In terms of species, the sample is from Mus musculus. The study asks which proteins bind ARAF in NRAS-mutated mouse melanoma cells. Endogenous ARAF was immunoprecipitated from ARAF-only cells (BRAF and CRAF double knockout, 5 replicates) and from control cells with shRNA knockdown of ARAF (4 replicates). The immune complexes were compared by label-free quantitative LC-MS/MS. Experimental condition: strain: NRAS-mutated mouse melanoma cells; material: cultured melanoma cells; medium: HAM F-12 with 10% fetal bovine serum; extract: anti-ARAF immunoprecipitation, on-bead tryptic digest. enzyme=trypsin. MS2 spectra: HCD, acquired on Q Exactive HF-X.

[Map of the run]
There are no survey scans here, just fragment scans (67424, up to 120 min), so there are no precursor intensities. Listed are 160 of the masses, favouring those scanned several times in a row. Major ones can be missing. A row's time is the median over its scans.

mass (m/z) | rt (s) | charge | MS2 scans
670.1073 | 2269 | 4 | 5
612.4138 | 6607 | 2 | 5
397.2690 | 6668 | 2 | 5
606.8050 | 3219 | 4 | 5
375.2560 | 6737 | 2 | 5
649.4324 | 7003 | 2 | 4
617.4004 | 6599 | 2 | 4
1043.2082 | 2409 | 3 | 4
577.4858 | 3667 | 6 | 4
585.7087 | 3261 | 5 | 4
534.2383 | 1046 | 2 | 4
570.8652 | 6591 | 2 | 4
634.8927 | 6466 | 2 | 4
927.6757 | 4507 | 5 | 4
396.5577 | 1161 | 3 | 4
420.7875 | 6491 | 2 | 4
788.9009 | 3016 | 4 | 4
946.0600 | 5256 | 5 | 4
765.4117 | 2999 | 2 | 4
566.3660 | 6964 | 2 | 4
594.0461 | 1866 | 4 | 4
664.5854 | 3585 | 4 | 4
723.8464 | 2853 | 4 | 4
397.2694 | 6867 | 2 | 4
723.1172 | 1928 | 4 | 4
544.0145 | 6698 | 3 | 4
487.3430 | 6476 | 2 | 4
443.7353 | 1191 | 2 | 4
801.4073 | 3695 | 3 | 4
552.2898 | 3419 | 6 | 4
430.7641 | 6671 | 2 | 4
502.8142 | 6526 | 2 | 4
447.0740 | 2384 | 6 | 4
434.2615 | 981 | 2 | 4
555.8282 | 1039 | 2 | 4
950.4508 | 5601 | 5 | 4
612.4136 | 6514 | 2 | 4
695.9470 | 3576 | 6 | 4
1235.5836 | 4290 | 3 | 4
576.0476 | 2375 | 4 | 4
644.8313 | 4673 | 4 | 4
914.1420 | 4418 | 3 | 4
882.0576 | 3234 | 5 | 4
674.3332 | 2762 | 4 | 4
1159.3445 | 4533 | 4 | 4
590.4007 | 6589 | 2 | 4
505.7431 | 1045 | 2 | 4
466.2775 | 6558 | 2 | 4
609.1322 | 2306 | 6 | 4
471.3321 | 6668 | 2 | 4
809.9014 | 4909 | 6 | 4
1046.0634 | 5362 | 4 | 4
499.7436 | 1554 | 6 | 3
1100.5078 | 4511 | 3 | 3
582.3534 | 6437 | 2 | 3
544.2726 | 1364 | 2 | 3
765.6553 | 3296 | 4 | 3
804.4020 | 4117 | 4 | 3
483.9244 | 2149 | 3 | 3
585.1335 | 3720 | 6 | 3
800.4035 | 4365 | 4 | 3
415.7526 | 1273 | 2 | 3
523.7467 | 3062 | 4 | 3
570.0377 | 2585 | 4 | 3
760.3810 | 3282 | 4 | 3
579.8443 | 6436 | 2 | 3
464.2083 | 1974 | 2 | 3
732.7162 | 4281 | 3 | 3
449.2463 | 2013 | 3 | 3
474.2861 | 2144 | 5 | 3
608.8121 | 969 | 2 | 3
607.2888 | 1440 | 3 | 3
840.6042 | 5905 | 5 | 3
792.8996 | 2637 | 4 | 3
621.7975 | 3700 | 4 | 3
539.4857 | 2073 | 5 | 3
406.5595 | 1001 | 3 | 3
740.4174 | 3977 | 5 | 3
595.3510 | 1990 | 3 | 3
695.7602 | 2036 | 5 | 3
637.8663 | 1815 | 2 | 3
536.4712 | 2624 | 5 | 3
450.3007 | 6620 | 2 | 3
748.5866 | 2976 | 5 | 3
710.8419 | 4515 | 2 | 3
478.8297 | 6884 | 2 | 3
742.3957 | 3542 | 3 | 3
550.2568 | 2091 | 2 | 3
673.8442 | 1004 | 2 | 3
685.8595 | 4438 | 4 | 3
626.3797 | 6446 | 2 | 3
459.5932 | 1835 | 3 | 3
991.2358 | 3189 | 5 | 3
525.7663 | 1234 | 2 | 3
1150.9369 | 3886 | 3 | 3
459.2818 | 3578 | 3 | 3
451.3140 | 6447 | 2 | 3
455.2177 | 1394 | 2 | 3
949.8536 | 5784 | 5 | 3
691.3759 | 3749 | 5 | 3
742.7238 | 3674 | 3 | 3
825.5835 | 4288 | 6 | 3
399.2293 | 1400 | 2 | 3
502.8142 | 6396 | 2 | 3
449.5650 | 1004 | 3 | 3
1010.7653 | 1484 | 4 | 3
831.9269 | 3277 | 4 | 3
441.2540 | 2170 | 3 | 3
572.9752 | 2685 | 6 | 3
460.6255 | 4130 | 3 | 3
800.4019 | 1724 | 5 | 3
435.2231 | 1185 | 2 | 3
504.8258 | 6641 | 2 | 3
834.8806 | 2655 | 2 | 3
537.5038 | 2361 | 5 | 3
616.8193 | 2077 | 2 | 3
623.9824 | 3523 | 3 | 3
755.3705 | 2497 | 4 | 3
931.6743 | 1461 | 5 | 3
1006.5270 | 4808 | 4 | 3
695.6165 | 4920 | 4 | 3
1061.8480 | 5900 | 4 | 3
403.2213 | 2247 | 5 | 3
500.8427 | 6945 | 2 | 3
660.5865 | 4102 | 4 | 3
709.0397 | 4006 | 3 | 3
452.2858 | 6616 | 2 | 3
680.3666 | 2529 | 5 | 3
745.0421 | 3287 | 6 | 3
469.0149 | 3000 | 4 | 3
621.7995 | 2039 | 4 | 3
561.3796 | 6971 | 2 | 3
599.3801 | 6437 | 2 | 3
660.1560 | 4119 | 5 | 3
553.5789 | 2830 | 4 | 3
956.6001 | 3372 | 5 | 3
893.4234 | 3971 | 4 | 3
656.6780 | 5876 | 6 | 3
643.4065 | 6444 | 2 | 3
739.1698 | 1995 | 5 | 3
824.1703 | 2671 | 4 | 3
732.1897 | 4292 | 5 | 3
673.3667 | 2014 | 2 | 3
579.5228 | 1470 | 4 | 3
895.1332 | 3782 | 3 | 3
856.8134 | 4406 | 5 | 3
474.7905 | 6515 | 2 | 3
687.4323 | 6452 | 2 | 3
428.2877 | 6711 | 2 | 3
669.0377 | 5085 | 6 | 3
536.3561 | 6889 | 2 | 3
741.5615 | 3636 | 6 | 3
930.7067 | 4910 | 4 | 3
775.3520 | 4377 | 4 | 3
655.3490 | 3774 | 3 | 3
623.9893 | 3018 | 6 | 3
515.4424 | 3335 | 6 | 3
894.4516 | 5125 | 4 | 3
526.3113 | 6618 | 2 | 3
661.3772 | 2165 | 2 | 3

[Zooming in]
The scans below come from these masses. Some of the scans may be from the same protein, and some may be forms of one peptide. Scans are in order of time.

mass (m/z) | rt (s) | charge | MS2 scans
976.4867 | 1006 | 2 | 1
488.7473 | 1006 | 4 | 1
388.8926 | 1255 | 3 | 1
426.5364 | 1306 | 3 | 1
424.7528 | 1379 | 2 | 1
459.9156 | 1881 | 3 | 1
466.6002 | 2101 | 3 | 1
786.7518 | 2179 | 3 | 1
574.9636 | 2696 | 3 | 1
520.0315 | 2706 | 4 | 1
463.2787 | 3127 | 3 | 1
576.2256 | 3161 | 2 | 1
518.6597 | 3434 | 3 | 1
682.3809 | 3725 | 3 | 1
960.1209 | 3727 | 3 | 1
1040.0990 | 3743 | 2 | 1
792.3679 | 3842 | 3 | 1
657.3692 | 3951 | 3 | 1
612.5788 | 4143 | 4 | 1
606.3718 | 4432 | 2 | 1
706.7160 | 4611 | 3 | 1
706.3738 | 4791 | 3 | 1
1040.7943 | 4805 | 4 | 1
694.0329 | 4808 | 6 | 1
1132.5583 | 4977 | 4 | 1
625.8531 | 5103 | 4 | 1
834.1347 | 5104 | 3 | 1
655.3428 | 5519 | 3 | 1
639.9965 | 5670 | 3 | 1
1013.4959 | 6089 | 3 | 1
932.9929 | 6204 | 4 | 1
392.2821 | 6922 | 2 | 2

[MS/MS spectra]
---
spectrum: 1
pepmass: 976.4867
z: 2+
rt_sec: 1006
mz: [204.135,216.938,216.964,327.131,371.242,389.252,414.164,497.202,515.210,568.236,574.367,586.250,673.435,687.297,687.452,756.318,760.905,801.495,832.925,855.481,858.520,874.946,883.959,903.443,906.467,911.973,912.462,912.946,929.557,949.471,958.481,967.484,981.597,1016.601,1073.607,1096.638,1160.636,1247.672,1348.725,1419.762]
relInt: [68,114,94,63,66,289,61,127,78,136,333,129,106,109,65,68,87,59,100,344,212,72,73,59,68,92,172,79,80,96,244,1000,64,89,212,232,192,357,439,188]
Explained peaks:
| m/z | ion |
|---|---|
| 204.135 | y2 +GK |
| 389.252 | y4 +GK |
| 574.367 | y6 +GK |
| 673.435 | y7 +V |
| 801.495 | y9 +GA |
| 858.520 | y10 +G |
| 929.557 | y11 +A |
| 1016.601 | y12 +S |
| 1073.607 | y13 +G |
| 1160.636 | y14 +S |
| 1247.672 | y15 +S |
| 1348.725 | y16 +T |
| 1419.762 | y17 +A |
| 760.905 | y18^2 +T |
| 832.925 | y20^2 +GS |
| 911.973 | y22^2 +GT |
| 903.443 | b22^2 |
| 371.242 | y4-H2O |
| 874.946 | y21-NH3^2 |
| 327.131 | b4-H2O |
| 414.164 | b5-H2O |
| 515.210 | b6-H2O |
| 586.250 | b7-H2O |
| 687.297 | b8-H2O |
| 967.484 | p-H2O^2 |
Candidates, best first:
* EGTGSTATSSGSAGGAVGKGKGK, probability 99%
From: Eukaryotic translation initiation factor 3 subunit H (Eif3h, Q91WK2)

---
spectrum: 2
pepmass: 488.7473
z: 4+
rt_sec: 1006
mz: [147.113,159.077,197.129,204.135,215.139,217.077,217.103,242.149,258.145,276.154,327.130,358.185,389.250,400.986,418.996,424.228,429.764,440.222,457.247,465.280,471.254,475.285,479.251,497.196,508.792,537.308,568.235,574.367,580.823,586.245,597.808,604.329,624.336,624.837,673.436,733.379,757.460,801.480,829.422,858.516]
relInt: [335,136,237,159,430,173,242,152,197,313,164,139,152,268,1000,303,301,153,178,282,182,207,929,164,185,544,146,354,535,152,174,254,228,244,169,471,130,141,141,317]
Same neutral mass as scan 1, in a different charge state and at about the same time. The peaks in common include scan 1's y2, y4, y6, y7 and y10.
Explained peaks:
| m/z | ion |
|---|---|
| 147.113 | y1 +K |
| 204.135 | y2 +G |
| 389.250 | y4 +GK |
| 574.367 | y6 +GK |
| 673.436 | y7 +V |
| 858.516 | y10 +GGA |
| 429.764 | y10^2 |
| 465.280 | y11^2 +A |
| 508.792 | y12^2 +S |
| 537.308 | y13^2 +G |
| 580.823 | y14^2 +S |
| 624.336 | y15^2 +S |
| 327.130 | b4-H2O |
| 586.245 | b7-H2O |
| 159.077 | a2 |
| 624.837 | y15^2 M+1 |
Candidates, best first:
* EGTGSTATSSGSAGGAVGKGKGK, probability 99%
From: Eukaryotic translation initiation factor 3 subunit H (Eif3h, Q91WK2)

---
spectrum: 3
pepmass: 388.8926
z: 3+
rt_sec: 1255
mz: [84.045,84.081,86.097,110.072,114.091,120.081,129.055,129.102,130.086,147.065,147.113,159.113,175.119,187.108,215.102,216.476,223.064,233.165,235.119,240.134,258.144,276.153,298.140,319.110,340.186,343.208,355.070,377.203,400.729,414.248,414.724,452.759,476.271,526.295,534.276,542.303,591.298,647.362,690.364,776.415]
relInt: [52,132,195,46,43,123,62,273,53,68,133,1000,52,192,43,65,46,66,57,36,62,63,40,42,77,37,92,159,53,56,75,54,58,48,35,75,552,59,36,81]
Explained peaks:
| m/z | ion |
|---|---|
| 175.119 | y1 +R |
| 343.208 | y3 +PA |
| 414.248 | y4 +A |
| 542.303 | y5 +Q |
| 340.186 | y6^2 +H |
| 776.415 | y7 +P |
| 452.759 | y8^2 +K |
| 526.295 | y9^2 +F |
| 233.165 | a2 |
| 240.134 | internal-APA |
| 84.045 | Imm-Q-NH3 |
| 84.081 | Imm-K-NH3 |
| 86.097 | Imm-L/I |
| 110.072 | Imm-H |
| 120.081 | Imm-F |
Candidates, best first:
* LFKPHQAPAR, probability 99%
From: Eukaryotic translation initiation factor 3 subunit H (Eif3h, Q91WK2)

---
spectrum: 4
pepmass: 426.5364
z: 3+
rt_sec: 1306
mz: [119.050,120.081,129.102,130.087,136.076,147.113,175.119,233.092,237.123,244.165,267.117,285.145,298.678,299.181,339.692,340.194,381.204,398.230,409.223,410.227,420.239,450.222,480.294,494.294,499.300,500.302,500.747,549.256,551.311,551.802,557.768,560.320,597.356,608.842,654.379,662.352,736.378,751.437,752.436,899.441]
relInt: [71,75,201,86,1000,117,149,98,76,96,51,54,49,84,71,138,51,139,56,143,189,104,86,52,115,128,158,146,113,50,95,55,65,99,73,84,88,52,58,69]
Explained peaks:
| m/z | ion |
|---|---|
| 147.113 | y1 +K |
| 736.378 | y6 |
| 899.441 | y7 +Y |
| 450.222 | y7^2 |
| 500.747 | y8^2 +T |
| 557.768 | y9^2 +N |
| 129.102 | y1-H2O |
| 130.087 | y1-NH3 |
| 549.256 | y9-NH3^2 |
| 136.076 | Imm-Y |
Candidates, best first:
* YNTYMRNTSK, probability 99%
From: Eukaryotic translation initiation factor 3 subunit H (Eif3h, Q91WK2)

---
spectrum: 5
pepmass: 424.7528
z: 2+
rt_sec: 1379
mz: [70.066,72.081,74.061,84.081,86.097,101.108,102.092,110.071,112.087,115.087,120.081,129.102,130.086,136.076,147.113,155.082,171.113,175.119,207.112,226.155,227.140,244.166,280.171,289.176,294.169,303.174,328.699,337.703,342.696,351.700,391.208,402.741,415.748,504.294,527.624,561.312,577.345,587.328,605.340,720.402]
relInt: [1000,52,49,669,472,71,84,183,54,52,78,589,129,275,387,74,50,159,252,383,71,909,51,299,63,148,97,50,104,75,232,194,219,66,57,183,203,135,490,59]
Explained peaks:
| m/z | ion |
|---|---|
| 147.113 | y1 +K |
| 244.166 | y2 +P |
| 391.208 | b3 +AYR |
| 504.294 | b4 +L |
| 605.340 | b5 +T |
| 303.174 | b5^2 |
| 351.700 | b6^2 +P |
| 129.102 | y1-H2O |
| 130.086 | y1-NH3 |
| 226.155 | y2-H2O |
| 227.140 | y2-NH3 |
| 587.328 | b5-H2O |
| 294.169 | b5-H2O^2 |
| 342.696 | b6-H2O^2 |
| 207.112 | a2 |
| 577.345 | a5 |
| 415.748 | p-H2O^2 |
| 70.066 | Imm-P |
| 74.061 | Imm-T |
| 84.081 | Imm-K-NH3 |
| 86.097 | Imm-L/I |
| 101.108 | Imm-K |
| 112.087 | Imm-R-NH3 |
| 136.076 | Imm-Y |
Candidates, best first:
* AYRLTPK, probability 95%
From: Eukaryotic translation initiation factor 3 subunit H (Eif3h, Q91WK2)

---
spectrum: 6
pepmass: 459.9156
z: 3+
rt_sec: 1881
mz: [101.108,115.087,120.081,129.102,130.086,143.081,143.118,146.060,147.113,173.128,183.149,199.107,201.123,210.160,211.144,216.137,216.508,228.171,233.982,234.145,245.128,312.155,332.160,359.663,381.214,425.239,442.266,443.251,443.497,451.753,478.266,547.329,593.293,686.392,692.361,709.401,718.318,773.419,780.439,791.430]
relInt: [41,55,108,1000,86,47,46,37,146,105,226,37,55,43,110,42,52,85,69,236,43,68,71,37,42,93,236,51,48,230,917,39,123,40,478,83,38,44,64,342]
Explained peaks:
| m/z | ion |
|---|---|
| 547.329 | y5 |
| 425.239 | y8^2 +SSK |
| 101.108 | Imm-K |
Candidates, best first:
* SSPAVSSSKTLTGR, probability 45%
* anything else, probability 55%
From: DENN domain-containing protein 4C (Dennd4c, A6H8H2), if the peptide is right

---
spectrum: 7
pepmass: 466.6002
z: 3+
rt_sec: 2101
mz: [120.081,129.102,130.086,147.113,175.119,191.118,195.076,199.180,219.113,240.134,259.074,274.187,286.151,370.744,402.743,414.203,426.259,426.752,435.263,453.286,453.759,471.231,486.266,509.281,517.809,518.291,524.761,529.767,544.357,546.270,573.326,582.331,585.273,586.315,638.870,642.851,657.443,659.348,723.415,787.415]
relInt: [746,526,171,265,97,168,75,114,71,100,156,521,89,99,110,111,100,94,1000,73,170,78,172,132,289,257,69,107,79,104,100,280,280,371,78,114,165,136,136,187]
Explained peaks:
| m/z | ion |
|---|---|
| 175.119 | y1 +R |
| 659.348 | y5 |
| 529.767 | y9^2 |
| 586.315 | y10^2 +I |
| 642.851 | y11^2 +L |
| 286.151 | y2-NH3 |
| 199.180 | a2 |
Candidates, best first:
* ILIENGVAERQR, probability 90%
From: RNA cytidine acetyltransferase (Nat10, Q8K224)

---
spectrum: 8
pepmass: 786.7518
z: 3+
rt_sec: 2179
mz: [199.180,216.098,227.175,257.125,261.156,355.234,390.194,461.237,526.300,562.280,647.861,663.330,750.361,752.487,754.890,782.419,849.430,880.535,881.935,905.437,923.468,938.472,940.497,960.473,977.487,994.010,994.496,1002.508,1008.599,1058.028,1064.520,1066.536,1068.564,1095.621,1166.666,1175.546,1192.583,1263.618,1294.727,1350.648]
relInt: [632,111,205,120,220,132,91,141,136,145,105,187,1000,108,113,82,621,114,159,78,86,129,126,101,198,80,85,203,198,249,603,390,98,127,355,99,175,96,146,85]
Explained peaks:
| m/z | ion |
|---|---|
| 261.156 | y2 +NK |
| 390.194 | y3 +E |
| 461.237 | y4 +A |
| 562.280 | y5 +T |
| 663.330 | y6 +T |
| 750.361 | y7 +S |
| 849.430 | y8 +V |
| 977.487 | y9 +Q |
| 1064.520 | y10 +S |
| 1192.583 | y11 +Q |
| 1263.618 | y12 +A |
| 1350.648 | y13 +S |
| 881.935 | y16^2 +RQQ |
| 938.472 | y17^2 +L |
| 1002.508 | y18^2 +Q |
| 1066.536 | y19^2 +Q |
| 227.175 | b2 +LI |
| 355.234 | b3 +Q |
| 880.535 | b7 |
| 1008.599 | b8 +Q |
| 1095.621 | b9 +S |
| 1166.666 | b10 +A |
| 1294.727 | b11 +Q |
| 647.861 | b11^2 |
| 1175.546 | y11-NH3 |
| 1058.028 | y19-NH3^2 |
| 940.497 | b17-H2O^2 |
| 199.180 | a2 |
| 216.098 | internal-QS |
| 257.125 | internal-QQ |
Candidates, best first:
* LIQQLRQQSAQSQVSTTAENK, probability 99%
From: RNA cytidine acetyltransferase (Nat10, Q8K224)

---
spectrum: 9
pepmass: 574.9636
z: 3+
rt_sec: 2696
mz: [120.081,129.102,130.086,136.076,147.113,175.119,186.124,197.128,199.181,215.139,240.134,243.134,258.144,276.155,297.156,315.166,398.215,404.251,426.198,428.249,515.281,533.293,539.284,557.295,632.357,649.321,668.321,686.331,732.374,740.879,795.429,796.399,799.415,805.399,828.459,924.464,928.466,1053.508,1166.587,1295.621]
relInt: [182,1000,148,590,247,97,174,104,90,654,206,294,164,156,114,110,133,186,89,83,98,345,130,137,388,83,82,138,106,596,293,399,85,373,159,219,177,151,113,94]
Explained peaks:
| m/z | ion |
|---|---|
| 147.113 | y1 +K |
| 276.155 | y2 +E |
| 404.251 | y3 +K |
| 533.293 | y4 +E |
| 632.357 | y5 +V |
| 795.429 | y6 +Y |
| 398.215 | y6^2 |
| 924.464 | y7 +E |
| 1053.508 | y8 +E |
| 1166.587 | y9 +L |
| 1295.621 | y10 +E |
| 740.879 | y12^2 +GK |
| 805.399 | y13^2 +E |
| 243.134 | b2 +LE |
| 428.249 | b4 +GK |
| 557.295 | b5 +E |
| 799.415 | b7 +LE |
| 928.466 | b8 +E |
| 129.102 | y1-H2O |
| 130.086 | y1-NH3 |
| 258.144 | y2-H2O |
| 515.281 | y4-H2O |
| 732.374 | y12-NH3^2 |
| 796.399 | y13-H2O^2 |
| 539.284 | b5-H2O |
| 215.139 | a2 |
| 186.124 | internal-GK |
| 297.156 | internal-EGK-H2O |
| 315.166 | internal-EGK |
| 136.076 | Imm-Y |
Candidates, best first:
* LEGKELEEYVEKEK, probability 99%
From: Cleavage and polyadenylation specificity factor subunit 2 (Cpsf2, O35218)

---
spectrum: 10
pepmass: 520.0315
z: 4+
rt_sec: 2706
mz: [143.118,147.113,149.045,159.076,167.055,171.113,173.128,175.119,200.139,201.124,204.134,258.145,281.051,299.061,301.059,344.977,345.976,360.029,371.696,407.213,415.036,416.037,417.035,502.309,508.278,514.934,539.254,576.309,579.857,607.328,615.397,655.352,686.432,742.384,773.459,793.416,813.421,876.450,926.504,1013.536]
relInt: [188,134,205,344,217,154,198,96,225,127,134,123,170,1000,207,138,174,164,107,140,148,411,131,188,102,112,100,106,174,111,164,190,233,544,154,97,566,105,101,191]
Explained peaks:
| m/z | ion |
|---|---|
| 147.113 | y1 +K |
| 204.134 | y2 +G |
| 655.352 | y6 |
| 742.384 | y7 +S |
| 371.696 | y7^2 |
| 813.421 | y8 +A |
| 407.213 | y8^2 |
| 926.504 | y9 +L |
| 1013.536 | y10 +S |
| 607.328 | y17^3 |
| 159.076 | b2 +SA |
| 258.145 | b3 +V |
| 576.309 | b11^2 |
Candidates, best first:
* SAVADKHELLSLASSNHLGK, probability 90%
From: Eukaryotic translation initiation factor 3 subunit H (Eif3h, Q91WK2)

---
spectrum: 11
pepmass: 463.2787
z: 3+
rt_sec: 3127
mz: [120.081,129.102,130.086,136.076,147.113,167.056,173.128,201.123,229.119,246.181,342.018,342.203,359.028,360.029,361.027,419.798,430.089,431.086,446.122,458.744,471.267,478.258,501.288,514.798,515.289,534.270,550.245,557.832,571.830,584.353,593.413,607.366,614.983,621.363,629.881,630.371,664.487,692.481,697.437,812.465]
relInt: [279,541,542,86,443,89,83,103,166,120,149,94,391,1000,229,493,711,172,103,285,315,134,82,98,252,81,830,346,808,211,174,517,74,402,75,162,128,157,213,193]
Explained peaks:
| m/z | ion |
|---|---|
| 147.113 | y1 +K |
| 246.181 | y2 +V |
| 419.798 | y7^2 |
| 550.245 | b4 |
| 458.744 | b7^2 +PIR |
| 515.289 | b8^2 +I |
| 571.830 | b9^2 +L |
| 621.363 | b10^2 +V |
| 129.102 | y1-H2O |
| 130.086 | y1-NH3 |
| 593.413 | internal-PIRIL |
| 692.481 | internal-PIRILV |
| 120.081 | Imm-F |
Candidates, best first:
* FMRDPIRILVK, probability 99%
From: Eukaryotic initiation factor 4A-I (Eif4a1, P60843) (or a close relative)

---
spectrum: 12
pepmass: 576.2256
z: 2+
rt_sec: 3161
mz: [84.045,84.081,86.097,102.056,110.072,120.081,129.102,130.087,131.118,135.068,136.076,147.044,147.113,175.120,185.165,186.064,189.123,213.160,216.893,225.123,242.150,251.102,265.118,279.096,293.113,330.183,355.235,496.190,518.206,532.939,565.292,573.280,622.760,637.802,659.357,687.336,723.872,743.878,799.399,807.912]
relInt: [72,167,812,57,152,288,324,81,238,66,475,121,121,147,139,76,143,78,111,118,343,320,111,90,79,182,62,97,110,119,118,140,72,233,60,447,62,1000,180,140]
Explained peaks: none made
Candidates, best first: not identified

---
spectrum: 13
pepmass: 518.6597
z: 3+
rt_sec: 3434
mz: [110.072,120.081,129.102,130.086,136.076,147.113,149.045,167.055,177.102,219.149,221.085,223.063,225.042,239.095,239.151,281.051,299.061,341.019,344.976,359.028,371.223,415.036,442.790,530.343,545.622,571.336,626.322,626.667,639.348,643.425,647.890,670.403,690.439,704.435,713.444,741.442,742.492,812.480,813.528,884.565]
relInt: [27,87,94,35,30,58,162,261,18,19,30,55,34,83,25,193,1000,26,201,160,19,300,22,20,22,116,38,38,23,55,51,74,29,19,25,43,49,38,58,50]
Explained peaks:
| m/z | ion |
|---|---|
| 147.113 | y1 +K |
| 530.343 | y4 +RNI |
| 643.425 | y5 +L |
| 742.492 | y6 +V |
| 813.528 | y7 +A |
| 884.565 | y8 +A |
| 442.790 | y8^2 |
| 571.336 | b5 |
| 670.403 | b6 +V |
| 741.442 | b7 +A |
| 371.223 | b7^2 |
| 812.480 | b8 +A |
| 647.890 | b12^2 |
| 704.435 | b13^2 +I |
| 129.102 | y1-H2O |
| 130.086 | y1-NH3 |
| 239.151 | b2-NH3 |
| 120.081 | b2-NH3^2 |
| 713.444 | a7 |
Candidates, best first:
* VRPFAVAAVLRNIK, probability 99%
From: Phenylalanine--tRNA ligase beta subunit (Farsb, Q9WUA2)

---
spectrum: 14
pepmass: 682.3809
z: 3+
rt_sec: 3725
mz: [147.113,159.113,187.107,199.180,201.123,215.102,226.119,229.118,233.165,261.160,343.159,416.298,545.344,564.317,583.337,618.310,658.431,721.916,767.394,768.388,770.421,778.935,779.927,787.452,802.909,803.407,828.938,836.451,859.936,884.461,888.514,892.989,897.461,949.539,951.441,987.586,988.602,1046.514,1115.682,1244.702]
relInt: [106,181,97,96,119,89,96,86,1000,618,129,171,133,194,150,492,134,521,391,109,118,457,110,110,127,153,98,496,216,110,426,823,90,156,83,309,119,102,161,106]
Explained peaks:
| m/z | ion |
|---|---|
| 147.113 | y1 +K |
| 416.298 | y3 +LR |
| 545.344 | y4 +E |
| 658.431 | y5 +I |
| 888.514 | y7 +TE |
| 987.586 | y8 +V |
| 1115.682 | y9 +K |
| 721.916 | y12^2 +PTE |
| 778.935 | y13^2 +N |
| 836.451 | y14^2 +D |
| 892.989 | y15^2 +I |
| 949.539 | y16^2 +L |
| 261.160 | b2 +FL |
| 770.421 | y13-NH3^2 |
| 233.165 | a2 |
| 201.123 | internal-VT |
| 229.118 | internal-ID |
| 343.159 | internal-IDN |
Candidates, best first:
* FLIDNPTEKVTEIELRK, probability 99%
From: Cleavage and polyadenylation specificity factor subunit 2 (Cpsf2, O35218)

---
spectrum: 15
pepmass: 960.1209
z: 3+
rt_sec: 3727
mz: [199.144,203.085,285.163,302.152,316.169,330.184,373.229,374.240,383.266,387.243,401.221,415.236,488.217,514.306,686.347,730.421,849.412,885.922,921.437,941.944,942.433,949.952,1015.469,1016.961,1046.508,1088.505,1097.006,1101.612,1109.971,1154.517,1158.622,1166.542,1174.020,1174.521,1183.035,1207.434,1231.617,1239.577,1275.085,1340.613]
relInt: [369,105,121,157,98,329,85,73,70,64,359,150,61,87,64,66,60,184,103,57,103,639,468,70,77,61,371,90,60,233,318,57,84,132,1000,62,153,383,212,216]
Explained peaks:
| m/z | ion |
|---|---|
| 374.240 | y3 +VQK |
| 730.421 | y6 +RAE |
| 1101.612 | y10 |
| 1158.622 | y11 +G |
| 885.922 | y17^2 |
| 921.437 | y18^2 +A |
| 949.952 | y19^2 +G |
| 1015.469 | y20^2 +M |
| 1097.006 | y21^2 +Y |
| 1154.517 | y22^2 +D |
| 1183.035 | y23^2 +G |
| 1239.577 | y24^2 +L |
| 1275.085 | y25^2 +A |
| 1340.613 | y26^2 +M |
| 199.144 | b2 +VV |
| 330.184 | b3 +M |
| 401.221 | b4 +A |
| 514.306 | b5 +L |
| 686.347 | b7 +GD |
| 849.412 | b8 +Y |
| 1088.505 | y21-NH3^2 |
| 1174.020 | y23-H2O^2 |
| 1174.521 | y23-NH3^2 |
| 373.229 | a4 |
| 203.085 | internal-MA |
| 302.152 | internal-VMA |
| 316.169 | internal-MAL |
| 415.236 | internal-VMAL |
Candidates, best first:
* VVMALGDYMGAS[-18.0106]CH[+15.9949]ACIGGTNVRAEVQK, probability 35%
* anything else, probability 65%
From: Eukaryotic initiation factor 4A-I (Eif4a1, P60843), if the peptide is right

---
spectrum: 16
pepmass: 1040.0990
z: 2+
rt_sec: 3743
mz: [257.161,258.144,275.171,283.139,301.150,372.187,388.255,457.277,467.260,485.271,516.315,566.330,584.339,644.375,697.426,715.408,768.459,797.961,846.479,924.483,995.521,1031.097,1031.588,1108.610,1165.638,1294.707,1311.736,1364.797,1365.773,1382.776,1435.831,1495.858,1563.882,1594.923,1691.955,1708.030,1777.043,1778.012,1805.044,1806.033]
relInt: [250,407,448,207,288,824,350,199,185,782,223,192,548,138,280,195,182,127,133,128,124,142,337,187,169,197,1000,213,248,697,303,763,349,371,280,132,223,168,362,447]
Explained peaks:
| m/z | ion |
|---|---|
| 275.171 | y2 +QK |
| 388.255 | y3 +I |
| 516.315 | y4 +Q |
| 644.375 | y5 +Q |
| 715.408 | y6 +A |
| 1311.736 | y11 |
| 1382.776 | y12 +A |
| 1495.858 | y13 +L |
| 1594.923 | y14 +V |
| 797.961 | y14^2 |
| 301.150 | b3 +ATQ |
| 372.187 | b4 +A |
| 485.271 | b5 +L |
| 584.339 | b6 +V |
| 697.426 | b7 +L |
| 768.459 | b8 +A |
| 1364.797 | b13 |
| 1435.831 | b14 +A |
| 1563.882 | b15 +Q |
| 1691.955 | b16 +Q |
| 846.479 | b16^2 |
| 1805.044 | b17 +I |
| 257.161 | y2-H2O |
| 258.144 | y2-NH3 |
| 1294.707 | y11-NH3 |
| 283.139 | b3-H2O |
| 467.260 | b5-H2O |
| 566.330 | b6-H2O |
| 457.277 | a5 |
| 1777.043 | a17 |
| 1031.097 | p-H2O^2 |
| 1031.588 | p-NH3^2 |
| 1806.033 | b17 M+1 |
Candidates, best first:
* ATQALVLAPTRELAQQIQK, probability 99%
From: Eukaryotic initiation factor 4A-I (Eif4a1, P60843)

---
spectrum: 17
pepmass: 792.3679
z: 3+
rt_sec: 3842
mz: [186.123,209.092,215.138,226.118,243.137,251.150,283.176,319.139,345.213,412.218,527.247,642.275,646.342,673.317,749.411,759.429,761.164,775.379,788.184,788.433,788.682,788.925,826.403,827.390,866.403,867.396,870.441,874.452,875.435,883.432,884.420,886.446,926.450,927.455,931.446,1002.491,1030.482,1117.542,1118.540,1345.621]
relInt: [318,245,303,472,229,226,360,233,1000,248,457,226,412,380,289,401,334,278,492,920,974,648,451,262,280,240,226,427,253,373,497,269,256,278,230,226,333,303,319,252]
Explained peaks:
| m/z | ion |
|---|---|
| 345.213 | y3 +PTK |
| 646.342 | y6 +SDV |
| 759.429 | y7 +L |
| 874.452 | y8 +D |
| 1002.491 | y9 +Q |
| 1117.542 | y10 +D |
| 1345.621 | y12 +PM |
| 673.317 | y12^2 |
| 243.137 | b2 +LE |
| 1030.482 | b10 |
| 883.432 | b9-H2O |
| 215.138 | a2 |
| 1118.540 | y10 M+1 |
Candidates, best first:
* LESGLTNGEEPMDQDLSDVPTK, probability 90%
From: Cleavage and polyadenylation specificity factor subunit 2 (Cpsf2, O35218)

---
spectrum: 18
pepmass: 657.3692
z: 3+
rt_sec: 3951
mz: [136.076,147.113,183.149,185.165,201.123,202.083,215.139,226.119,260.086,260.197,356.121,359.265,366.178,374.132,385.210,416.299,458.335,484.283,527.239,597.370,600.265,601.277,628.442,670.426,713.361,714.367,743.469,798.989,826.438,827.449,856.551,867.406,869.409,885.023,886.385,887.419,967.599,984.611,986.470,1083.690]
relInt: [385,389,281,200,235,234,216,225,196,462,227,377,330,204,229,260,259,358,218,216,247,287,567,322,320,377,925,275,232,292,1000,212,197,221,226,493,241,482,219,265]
Explained peaks:
| m/z | ion |
|---|---|
| 147.113 | y1 +K |
| 260.197 | y2 +L |
| 359.265 | y3 +V |
| 458.335 | y4 +V |
| 628.442 | y6 +GL |
| 743.469 | y7 +D |
| 856.551 | y8 +I |
| 984.611 | y9 +Q |
| 1083.690 | y10 +V |
| 670.426 | y12^2 +KQ |
| 798.989 | y15^2 +SAV |
| 202.083 | b3 +GGS |
| 374.132 | b5 +GD |
| 887.419 | b10 |
| 597.370 | y11-H2O^2 |
| 356.121 | b5-H2O |
| 869.409 | b10-H2O |
| 260.086 | internal-SGD |
| 385.210 | internal-DGLV |
Candidates, best first:
* GGSGDSAVKQVQIDGLVVLK, probability 99%
From: Eukaryotic translation initiation factor 3 subunit H (Eif3h, Q91WK2)

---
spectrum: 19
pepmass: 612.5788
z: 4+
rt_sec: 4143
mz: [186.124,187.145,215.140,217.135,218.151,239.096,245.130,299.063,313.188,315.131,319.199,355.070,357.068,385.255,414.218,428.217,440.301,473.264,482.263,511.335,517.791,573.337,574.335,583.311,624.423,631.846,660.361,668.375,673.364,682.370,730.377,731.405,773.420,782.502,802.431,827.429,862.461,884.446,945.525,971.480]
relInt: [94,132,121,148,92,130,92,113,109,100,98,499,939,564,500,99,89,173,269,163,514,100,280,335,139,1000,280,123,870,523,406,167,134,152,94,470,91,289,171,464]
Explained peaks:
| m/z | ion |
|---|---|
| 218.151 | y2 +AK |
| 319.199 | y3 +T |
| 482.263 | y4 +Y |
| 583.311 | y5 +T |
| 730.377 | y6 +F |
| 827.429 | y7 +P |
| 414.218 | y7^2 |
| 884.446 | y8 +G |
| 971.480 | y9 +S |
| 440.301 | b4 |
| 511.335 | b5 +A |
| 624.423 | b6 +I |
| 782.502 | b8 +GT |
| 517.791 | b10^2 +HD |
| 574.335 | b11^2 +L |
| 631.846 | b12^2 +D |
| 682.370 | b13^2 +T |
| 673.364 | b13-H2O^2 |
| 773.420 | b15-H2O^2 |
| 802.431 | b16-NH3^2 |
| 187.145 | internal-TL-CO |
| 215.140 | internal-TL |
| 217.135 | internal-PF-CO |
| 245.130 | internal-PF |
Candidates, best first:
* RALVAIGTHDLDTLSGPFTYTAK, probability 99%
From: Phenylalanine--tRNA ligase beta subunit (Farsb, Q9WUA2)

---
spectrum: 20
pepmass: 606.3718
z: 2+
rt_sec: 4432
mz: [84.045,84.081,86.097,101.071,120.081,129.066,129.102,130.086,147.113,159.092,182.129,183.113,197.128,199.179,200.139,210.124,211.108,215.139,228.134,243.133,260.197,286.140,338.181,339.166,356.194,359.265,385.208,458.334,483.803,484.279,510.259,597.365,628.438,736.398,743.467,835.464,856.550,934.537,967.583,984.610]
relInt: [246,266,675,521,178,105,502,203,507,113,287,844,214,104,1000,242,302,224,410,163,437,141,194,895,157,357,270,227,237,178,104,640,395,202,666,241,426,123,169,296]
Relative to scan 18, this peptide measures about 758.36 Da lighter. Recurring here: scan 18's y1, y2, y3, y4, y6, y7, y8 and y9.
Explained peaks:
| m/z | ion |
|---|---|
| 147.113 | y1 +K |
| 260.197 | y2 +L |
| 359.265 | y3 +V |
| 458.334 | y4 +V |
| 628.438 | y6 +GL |
| 743.467 | y7 +D |
| 856.550 | y8 +I |
| 984.610 | y9 +Q |
| 228.134 | b2 +QV |
| 356.194 | b3 +Q |
| 129.102 | y1-H2O |
| 130.086 | y1-NH3 |
| 967.583 | y9-NH3 |
| 483.803 | y9-H2O^2 |
| 210.124 | b2-H2O |
| 211.108 | b2-NH3 |
| 338.181 | b3-H2O |
| 339.166 | b3-NH3 |
| 736.398 | b7-H2O |
| 835.464 | b8-H2O |
| 934.537 | b9-H2O |
| 101.071 | a1 |
| 200.139 | a2 |
| 597.365 | p-H2O^2 |
| 286.140 | internal-IDG |
| 385.208 | internal-DGLV |
| 84.045 | Imm-Q-NH3 |
| 84.081 | Imm-K-NH3 |
| 86.097 | Imm-L/I |
Candidates, best first:
* QVQIDGLVVLK, probability 99%
From: Eukaryotic translation initiation factor 3 subunit H (Eif3h, Q91WK2)

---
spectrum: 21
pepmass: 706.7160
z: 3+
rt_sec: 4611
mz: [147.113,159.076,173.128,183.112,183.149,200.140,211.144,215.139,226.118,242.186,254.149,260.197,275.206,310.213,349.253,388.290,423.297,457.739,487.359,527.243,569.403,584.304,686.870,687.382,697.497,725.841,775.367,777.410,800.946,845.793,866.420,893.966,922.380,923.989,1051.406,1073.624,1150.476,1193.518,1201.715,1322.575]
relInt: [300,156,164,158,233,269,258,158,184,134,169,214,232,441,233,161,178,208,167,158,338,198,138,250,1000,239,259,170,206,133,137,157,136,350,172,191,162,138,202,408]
Explained peaks: none made
Candidates, best first: unidentified

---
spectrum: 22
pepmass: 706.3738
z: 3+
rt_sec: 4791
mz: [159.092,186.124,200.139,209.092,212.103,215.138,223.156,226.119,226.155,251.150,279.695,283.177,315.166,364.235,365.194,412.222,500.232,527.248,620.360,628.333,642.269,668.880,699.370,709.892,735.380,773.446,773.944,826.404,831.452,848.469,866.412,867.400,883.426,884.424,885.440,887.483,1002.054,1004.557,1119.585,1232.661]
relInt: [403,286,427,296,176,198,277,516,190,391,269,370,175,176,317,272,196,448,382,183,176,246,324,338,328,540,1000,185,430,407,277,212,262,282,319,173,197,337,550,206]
Explained peaks:
| m/z | ion |
|---|---|
| 620.360 | y5 |
| 735.380 | y6 +D |
| 848.469 | y7 +L |
| 1004.557 | y9 +GV |
| 1119.585 | y10 +D |
| 1232.661 | y11 +I |
| 200.139 | b2 +AK |
| 315.166 | b3 +D |
| 628.333 | b6 +AEL |
| 699.370 | b7 +A |
| 885.440 | b8 +W |
| 831.452 | y7-NH3 |
| 159.092 | Imm-W |
Candidates, best first:
* AKDAELAWIDGVLDMRVSK, probability 99%
From: Cleavage and polyadenylation specificity factor subunit 2 (Cpsf2, O35218)

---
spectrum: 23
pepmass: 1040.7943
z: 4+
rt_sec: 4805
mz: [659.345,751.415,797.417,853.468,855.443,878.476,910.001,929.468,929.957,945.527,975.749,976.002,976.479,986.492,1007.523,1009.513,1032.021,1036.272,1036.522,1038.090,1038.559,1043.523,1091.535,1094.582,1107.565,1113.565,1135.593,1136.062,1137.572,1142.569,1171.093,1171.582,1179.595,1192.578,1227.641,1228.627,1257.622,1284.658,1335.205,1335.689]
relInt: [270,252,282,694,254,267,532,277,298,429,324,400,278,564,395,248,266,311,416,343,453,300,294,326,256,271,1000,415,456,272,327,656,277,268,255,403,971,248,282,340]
Explained peaks:
| m/z | ion |
|---|---|
| 878.476 | y8 |
| 1007.523 | y9 +E |
| 797.417 | y14^2 |
| 929.468 | y16^2 +TY |
| 986.492 | y17^2 +N |
| 1107.565 | y19^2 +Q[+0.9840]I |
| 1136.062 | y20^2 +G |
| 1171.582 | y21^2 +A |
| 1284.658 | y23^2 +LI |
| 1113.565 | y30^3 |
| 751.415 | b6 |
| 853.468 | b15^2 |
| 910.001 | b16^2 +I |
| 945.527 | b17^2 +A |
| 1038.559 | b19^2 +GQ[+0.9840] |
| 1335.689 | b24^2 |
| 1036.522 | p-NH3^4 |
Candidates, best first:
* LFKPHQAPARMDSLLIAGQ[+0.9840]INTYCQNIKEFTAQNLGK, probability 55%
* LFKPHQAPARMDSLLIAGQIN[+0.9840]TYCQNIKEFTAQNLGK, probability 20%
* anything else, probability 25%
The peaks do not settle the modification site.
From: Eukaryotic translation initiation factor 3 subunit H (Eif3h, Q91WK2), if the peptide is right

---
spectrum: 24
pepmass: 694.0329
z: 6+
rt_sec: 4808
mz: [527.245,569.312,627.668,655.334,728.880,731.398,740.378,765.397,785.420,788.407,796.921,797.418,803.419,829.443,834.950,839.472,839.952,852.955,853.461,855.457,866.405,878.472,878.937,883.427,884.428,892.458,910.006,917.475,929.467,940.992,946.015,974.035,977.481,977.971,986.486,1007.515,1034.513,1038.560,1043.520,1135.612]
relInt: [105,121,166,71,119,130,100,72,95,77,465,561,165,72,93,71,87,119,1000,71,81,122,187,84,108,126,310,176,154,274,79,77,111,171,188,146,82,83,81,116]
Explained peaks:
| m/z | ion |
|---|---|
| 731.398 | y7 |
| 878.472 | y8 +F |
| 1007.515 | y9 +E |
| 1135.612 | y10 +K |
| 878.937 | y15^2 |
| 929.467 | y16^2 +T |
| 986.486 | y17^2 +N |
| 740.378 | b13^2 |
| 796.921 | b14^2 +L |
| 853.461 | b15^2 +L |
| 569.312 | b15^3 |
| 910.006 | b16^2 +I |
| 974.035 | b18^2 +AG |
| 977.481 | y17-H2O^2 |
| 977.971 | y17-NH3^2 |
| 1034.513 | y18-NH3^2 |
| 788.407 | b14-NH3^2 |
| 797.418 | b14^2 M+1 |
Candidates, best first:
* LFKPHQAPARMDSLLIAGQINTYCQNIKEFTAQNLGK, probability 90%
From: Eukaryotic translation initiation factor 3 subunit H (Eif3h, Q91WK2)

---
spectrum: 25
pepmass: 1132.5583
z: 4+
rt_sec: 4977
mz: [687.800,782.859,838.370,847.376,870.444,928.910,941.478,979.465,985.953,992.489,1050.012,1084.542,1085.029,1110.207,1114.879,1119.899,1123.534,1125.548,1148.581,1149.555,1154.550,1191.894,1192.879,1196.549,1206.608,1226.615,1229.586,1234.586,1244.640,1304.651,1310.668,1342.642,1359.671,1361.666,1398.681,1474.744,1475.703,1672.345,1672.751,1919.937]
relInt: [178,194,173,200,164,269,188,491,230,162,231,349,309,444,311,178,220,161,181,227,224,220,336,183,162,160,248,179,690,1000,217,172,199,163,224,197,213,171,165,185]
Explained peaks:
| m/z | ion |
|---|---|
| 979.465 | y8 |
| 1398.681 | y12 |
| 1084.542 | y19^2 |
| 1304.651 | y23^2 |
| 782.859 | b14^2 |
| 847.376 | b15^2 +E |
| 1919.937 | b17 +II |
| 838.370 | b15-H2O^2 |
Candidates, best first:
* SLFGEDEKELGEETEIIPTLEPLPPHEVPGHQSVFMNEPR, probability 60%
* anything else, probability 40%
From: Cleavage and polyadenylation specificity factor subunit 2 (Cpsf2, O35218), if the peptide is right

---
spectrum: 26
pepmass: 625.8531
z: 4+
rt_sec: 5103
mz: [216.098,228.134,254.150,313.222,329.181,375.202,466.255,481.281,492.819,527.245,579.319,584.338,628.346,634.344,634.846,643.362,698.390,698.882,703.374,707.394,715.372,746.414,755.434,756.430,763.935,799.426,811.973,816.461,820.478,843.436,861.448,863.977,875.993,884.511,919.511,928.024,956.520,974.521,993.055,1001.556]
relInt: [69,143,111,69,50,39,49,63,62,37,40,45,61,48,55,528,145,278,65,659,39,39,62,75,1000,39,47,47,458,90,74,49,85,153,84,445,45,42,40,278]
Explained peaks:
| m/z | ion |
|---|---|
| 492.819 | y8^2 |
| 643.362 | y11^2 +GED |
| 707.394 | y12^2 +Q |
| 763.935 | y13^2 +L |
| 820.478 | y14^2 +I |
| 884.511 | y15^2 +Q |
| 928.024 | y16^2 +S |
| 1001.556 | y17^2 +F |
| 329.181 | b4 |
| 861.448 | b9 |
| 974.521 | b10 +I |
| 313.222 | y3-H2O |
| 634.846 | y11-NH3^2 |
| 698.390 | y12-H2O^2 |
| 698.882 | y12-NH3^2 |
| 875.993 | y15-NH3^2 |
| 919.511 | y16-NH3^2 |
| 254.150 | b3-H2O |
| 481.281 | b6-H2O |
| 628.346 | b7-H2O |
| 715.372 | b8-H2O |
| 843.436 | b9-H2O |
| 956.520 | b10-H2O |
| 216.098 | internal-SQ |
| 228.134 | internal-LGG |
| 375.202 | internal-GGLF |
Candidates, best first:
* GTLGGLFSQILQGEDIVRERAIK, probability 90%
From: Apoptosis inhibitor 5 (Api5, O35841)

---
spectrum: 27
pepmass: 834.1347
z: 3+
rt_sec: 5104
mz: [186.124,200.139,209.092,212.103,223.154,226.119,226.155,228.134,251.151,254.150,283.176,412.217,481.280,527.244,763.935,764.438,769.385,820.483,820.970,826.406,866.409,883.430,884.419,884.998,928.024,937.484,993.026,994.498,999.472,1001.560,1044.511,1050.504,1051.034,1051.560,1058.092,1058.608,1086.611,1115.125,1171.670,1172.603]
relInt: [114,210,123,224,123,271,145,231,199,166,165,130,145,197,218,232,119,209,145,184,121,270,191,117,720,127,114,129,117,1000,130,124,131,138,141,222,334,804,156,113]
Same neutral mass as scan 26, in a different charge state and at about the same time. Recurring here: scan 26's y13^2, y14^2, y16^2 and y17^2.
Explained peaks:
| m/z | ion |
|---|---|
| 763.935 | y13^2 |
| 820.483 | y14^2 +I |
| 928.024 | y16^2 +SQ |
| 1001.560 | y17^2 +F |
| 1058.092 | y18^2 +L |
| 1086.611 | y19^2 +G |
| 1115.125 | y20^2 +G |
| 1171.670 | y21^2 +L |
| 254.150 | b3-H2O |
| 481.280 | b6-H2O |
| 228.134 | internal-LGG |
| 764.438 | y13^2 M+1 |
Candidates, best first:
* GTLGGLFSQILQGEDIVRERAIK, probability 90%
From: Apoptosis inhibitor 5 (Api5, O35841)

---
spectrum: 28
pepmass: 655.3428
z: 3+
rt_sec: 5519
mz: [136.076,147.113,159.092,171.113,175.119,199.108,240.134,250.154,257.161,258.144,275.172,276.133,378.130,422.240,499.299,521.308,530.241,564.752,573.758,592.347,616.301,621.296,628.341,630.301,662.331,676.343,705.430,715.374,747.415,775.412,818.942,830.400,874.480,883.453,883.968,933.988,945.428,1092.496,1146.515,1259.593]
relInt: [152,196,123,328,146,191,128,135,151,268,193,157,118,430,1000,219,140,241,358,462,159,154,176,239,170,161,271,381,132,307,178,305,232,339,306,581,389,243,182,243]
Explained peaks:
| m/z | ion |
|---|---|
| 147.113 | y1 +K |
| 275.172 | y2 +Q |
| 422.240 | y3 +F |
| 521.308 | y4 +V |
| 592.347 | y5 +A |
| 705.430 | y6 +I |
| 818.942 | y14^2 |
| 933.988 | y16^2 +TE |
| 199.108 | b2 +PT |
| 530.241 | b9^2 |
| 1146.515 | b10 +S |
| 573.758 | b10^2 |
| 1259.593 | b11 +L |
| 630.301 | b11^2 |
| 257.161 | y2-H2O |
| 258.144 | y2-NH3 |
| 564.752 | b10-H2O^2 |
| 621.296 | b11-H2O^2 |
| 171.113 | a2 |
| 276.133 | internal-FQ |
Candidates, best first:
* PTETERCIESLIAVFQK, probability 99%
From: Protein S100-A11 (S100a11, P50543)

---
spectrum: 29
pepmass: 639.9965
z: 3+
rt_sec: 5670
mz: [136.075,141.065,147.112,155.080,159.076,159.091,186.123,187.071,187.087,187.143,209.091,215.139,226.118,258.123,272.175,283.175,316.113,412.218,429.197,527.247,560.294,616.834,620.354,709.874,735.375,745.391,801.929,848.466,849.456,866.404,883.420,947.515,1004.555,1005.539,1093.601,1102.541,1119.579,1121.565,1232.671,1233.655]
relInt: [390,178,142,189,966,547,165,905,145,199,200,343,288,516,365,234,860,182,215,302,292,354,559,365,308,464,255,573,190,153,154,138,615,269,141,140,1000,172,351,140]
Compared with scan 22, this peptide measures about 199.13 Da lighter. Shared peaks include scan 22's y5, y6, y7, y9, y10 and y11. Moved by the same mass: scan 22's b6 to 429.197 (b4 here).
Explained peaks:
| m/z | ion |
|---|---|
| 147.112 | y1 +K |
| 620.354 | y5 |
| 735.375 | y6 +D |
| 848.466 | y7 +L |
| 1004.555 | y9 +GV |
| 1119.579 | y10 +D |
| 560.294 | y10^2 |
| 1232.671 | y11 +I |
| 616.834 | y11^2 |
| 709.874 | y12^2 +W |
| 745.391 | y13^2 +A |
| 801.929 | y14^2 +L |
| 187.071 | b2 +DA |
| 316.113 | b3 +E |
| 429.197 | b4 +L |
| 1102.541 | y10-NH3 |
| 159.076 | a2 |
| 258.123 | internal-AW |
| 159.091 | Imm-W |
Candidates, best first:
* DAELAWIDGVLDMRVSK, probability 99%
From: Cleavage and polyadenylation specificity factor subunit 2 (Cpsf2, O35218)

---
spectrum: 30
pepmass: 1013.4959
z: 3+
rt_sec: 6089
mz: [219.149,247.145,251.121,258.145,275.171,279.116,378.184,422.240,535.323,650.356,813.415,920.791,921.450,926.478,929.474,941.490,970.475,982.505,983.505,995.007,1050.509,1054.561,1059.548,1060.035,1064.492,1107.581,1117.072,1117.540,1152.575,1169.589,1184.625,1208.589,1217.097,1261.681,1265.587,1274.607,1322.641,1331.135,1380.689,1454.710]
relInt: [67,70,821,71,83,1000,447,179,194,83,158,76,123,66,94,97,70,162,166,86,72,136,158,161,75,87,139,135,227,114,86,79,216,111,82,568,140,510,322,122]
Explained peaks:
| m/z | ion |
|---|---|
| 275.171 | y2 +QK |
| 422.240 | y3 +F |
| 535.323 | y4 +I |
| 650.356 | y5 +D |
| 813.415 | y6 +Y |
| 1054.561 | y8 +QI |
| 1169.589 | y9 +D |
| 995.007 | y16^2 |
| 1059.548 | y17^2 +E |
| 1117.072 | y18^2 +D |
| 1152.575 | y19^2 +A |
| 1217.097 | y20^2 +E |
| 1274.607 | y21^2 +D |
| 1331.135 | y22^2 +L |
| 1380.689 | y23^2 +V |
| 920.791 | y23^3 |
| 279.116 | b2 +MF |
| 378.184 | b3 +V |
| 258.145 | y2-NH3 |
| 1208.589 | y20-NH3^2 |
| 1265.587 | y21-H2O^2 |
| 1322.641 | y22-NH3^2 |
| 251.121 | a2 |
| 219.149 | internal-FV-CO |
| 247.145 | internal-FV |
Candidates, best first:
* MFVLDEADEMLSRGFKDQIYDIFQK, probability 99%
From: Eukaryotic initiation factor 4A-I (Eif4a1, P60843)

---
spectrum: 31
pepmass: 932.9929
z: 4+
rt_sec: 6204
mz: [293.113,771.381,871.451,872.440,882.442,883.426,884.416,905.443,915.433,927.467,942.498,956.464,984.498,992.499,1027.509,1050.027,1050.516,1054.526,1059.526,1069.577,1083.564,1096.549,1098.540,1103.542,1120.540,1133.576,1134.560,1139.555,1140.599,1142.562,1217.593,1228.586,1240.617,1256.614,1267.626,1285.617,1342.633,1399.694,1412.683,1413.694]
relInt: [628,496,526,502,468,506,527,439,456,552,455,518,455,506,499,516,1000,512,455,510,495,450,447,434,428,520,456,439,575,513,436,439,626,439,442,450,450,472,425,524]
Explained peaks: none made
Candidates, best first: unassigned

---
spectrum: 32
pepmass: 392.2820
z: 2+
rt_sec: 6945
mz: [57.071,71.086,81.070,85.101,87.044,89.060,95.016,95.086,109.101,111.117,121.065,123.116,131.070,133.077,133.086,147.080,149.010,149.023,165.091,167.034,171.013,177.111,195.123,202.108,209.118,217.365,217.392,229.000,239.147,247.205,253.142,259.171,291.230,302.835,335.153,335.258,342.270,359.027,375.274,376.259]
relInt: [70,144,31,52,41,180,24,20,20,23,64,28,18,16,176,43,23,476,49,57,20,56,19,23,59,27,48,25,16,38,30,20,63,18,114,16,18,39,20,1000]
Explained peaks: none made
Candidates, best first: unassigned

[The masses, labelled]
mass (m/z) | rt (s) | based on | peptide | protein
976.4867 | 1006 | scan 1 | EGTGSTATSSGSAGGAVGKGKGK | Eif3h
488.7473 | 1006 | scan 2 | EGTGSTATSSGSAGGAVGKGKGK | Eif3h
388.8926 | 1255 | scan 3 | LFKPHQAPAR | Eif3h
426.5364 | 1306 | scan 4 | YNTYMRNTSK | Eif3h
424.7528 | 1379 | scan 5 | AYRLTPK | Eif3h
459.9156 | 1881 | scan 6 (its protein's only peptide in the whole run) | SSPAVSSSKTLTGR (only a guess) | Dennd4c, if the peptide is right (rests on one peptide)
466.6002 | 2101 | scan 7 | ILIENGVAERQR | Nat10
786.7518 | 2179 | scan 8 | LIQQLRQQSAQSQVSTTAENK | Nat10
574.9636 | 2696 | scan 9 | LEGKELEEYVEKEK | Cpsf2
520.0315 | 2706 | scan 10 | SAVADKHELLSLASSNHLGK | Eif3h
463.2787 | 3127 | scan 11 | FMRDPIRILVK | Eif4a1 (or a close relative)
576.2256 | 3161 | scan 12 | no label | -
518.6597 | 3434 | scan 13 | VRPFAVAAVLRNIK | Farsb
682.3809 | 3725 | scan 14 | FLIDNPTEKVTEIELRK | Cpsf2
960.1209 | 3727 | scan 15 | VVMALGDYMGAS[-18.0106]CH[+15.9949]ACIGGTNVRAEVQK (only a guess) | Eif4a1, if the peptide is right
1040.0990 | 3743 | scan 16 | ATQALVLAPTRELAQQIQK | Eif4a1
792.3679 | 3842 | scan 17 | LESGLTNGEEPMDQDLSDVPTK | Cpsf2
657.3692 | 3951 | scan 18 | GGSGDSAVKQVQIDGLVVLK | Eif3h
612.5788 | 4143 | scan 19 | RALVAIGTHDLDTLSGPFTYTAK | Farsb
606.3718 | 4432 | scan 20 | QVQIDGLVVLK | Eif3h
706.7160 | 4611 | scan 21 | no label | -
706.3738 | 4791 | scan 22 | AKDAELAWIDGVLDMRVSK | Cpsf2
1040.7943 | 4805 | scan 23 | LFKPHQAPARMDSLLIAGQ[+0.9840]INTYCQNIKEFTAQNLGK (uncertain) | Eif3h, if the peptide is right
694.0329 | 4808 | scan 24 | LFKPHQAPARMDSLLIAGQINTYCQNIKEFTAQNLGK | Eif3h
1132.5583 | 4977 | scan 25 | SLFGEDEKELGEETEIIPTLEPLPPHEVPGHQSVFMNEPR (uncertain) | Cpsf2, if the peptide is right
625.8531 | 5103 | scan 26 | GTLGGLFSQILQGEDIVRERAIK | Api5
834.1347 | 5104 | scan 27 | GTLGGLFSQILQGEDIVRERAIK | Api5
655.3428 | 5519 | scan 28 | PTETERCIESLIAVFQK | S100a11
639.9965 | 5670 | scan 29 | DAELAWIDGVLDMRVSK | Cpsf2
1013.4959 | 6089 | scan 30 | MFVLDEADEMLSRGFKDQIYDIFQK | Eif4a1
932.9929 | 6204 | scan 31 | no label | -
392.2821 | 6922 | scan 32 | no label | -

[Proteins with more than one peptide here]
- Scans 1, 2, 3, 4, 5, 10, 18, 20 and 24: 8 peptides of Eukaryotic translation initiation factor 3 subunit H (Eif3h, Q91WK2). These scans cover residues 6-48, 166-172, 222-241, 260-269 and 304-340 of its 352 residues. Scan 23 may belong here too.
- Scans 7 and 8: 2 peptides of RNA cytidine acetyltransferase (Nat10, Q8K224). These scans cover residues 12-23 and 427-447 of its 1024 residues.
- Scans 9, 14, 17, 22 and 29: 5 peptides of Cleavage and polyadenylation specificity factor subunit 2 (Cpsf2, O35218). These scans cover residues 367-383, 387-400, 500-521 and 623-641 of its 782 residues. Scan 25 may belong here too.
- Scans 11, 16 and 30: 3 peptides of Eukaryotic initiation factor 4A-I (Eif4a1, P60843). These scans cover residues 100-118, 178-202 and 227-237 of its 406 residues. 1 of the peptides could also come from a close relative. Scan 15 may belong here too.
- Scans 13 and 19: 2 peptides of Phenylalanine--tRNA ligase beta subunit (Farsb, Q9WUA2). These scans cover residues 117-130 and 154-176 of its 589 residues.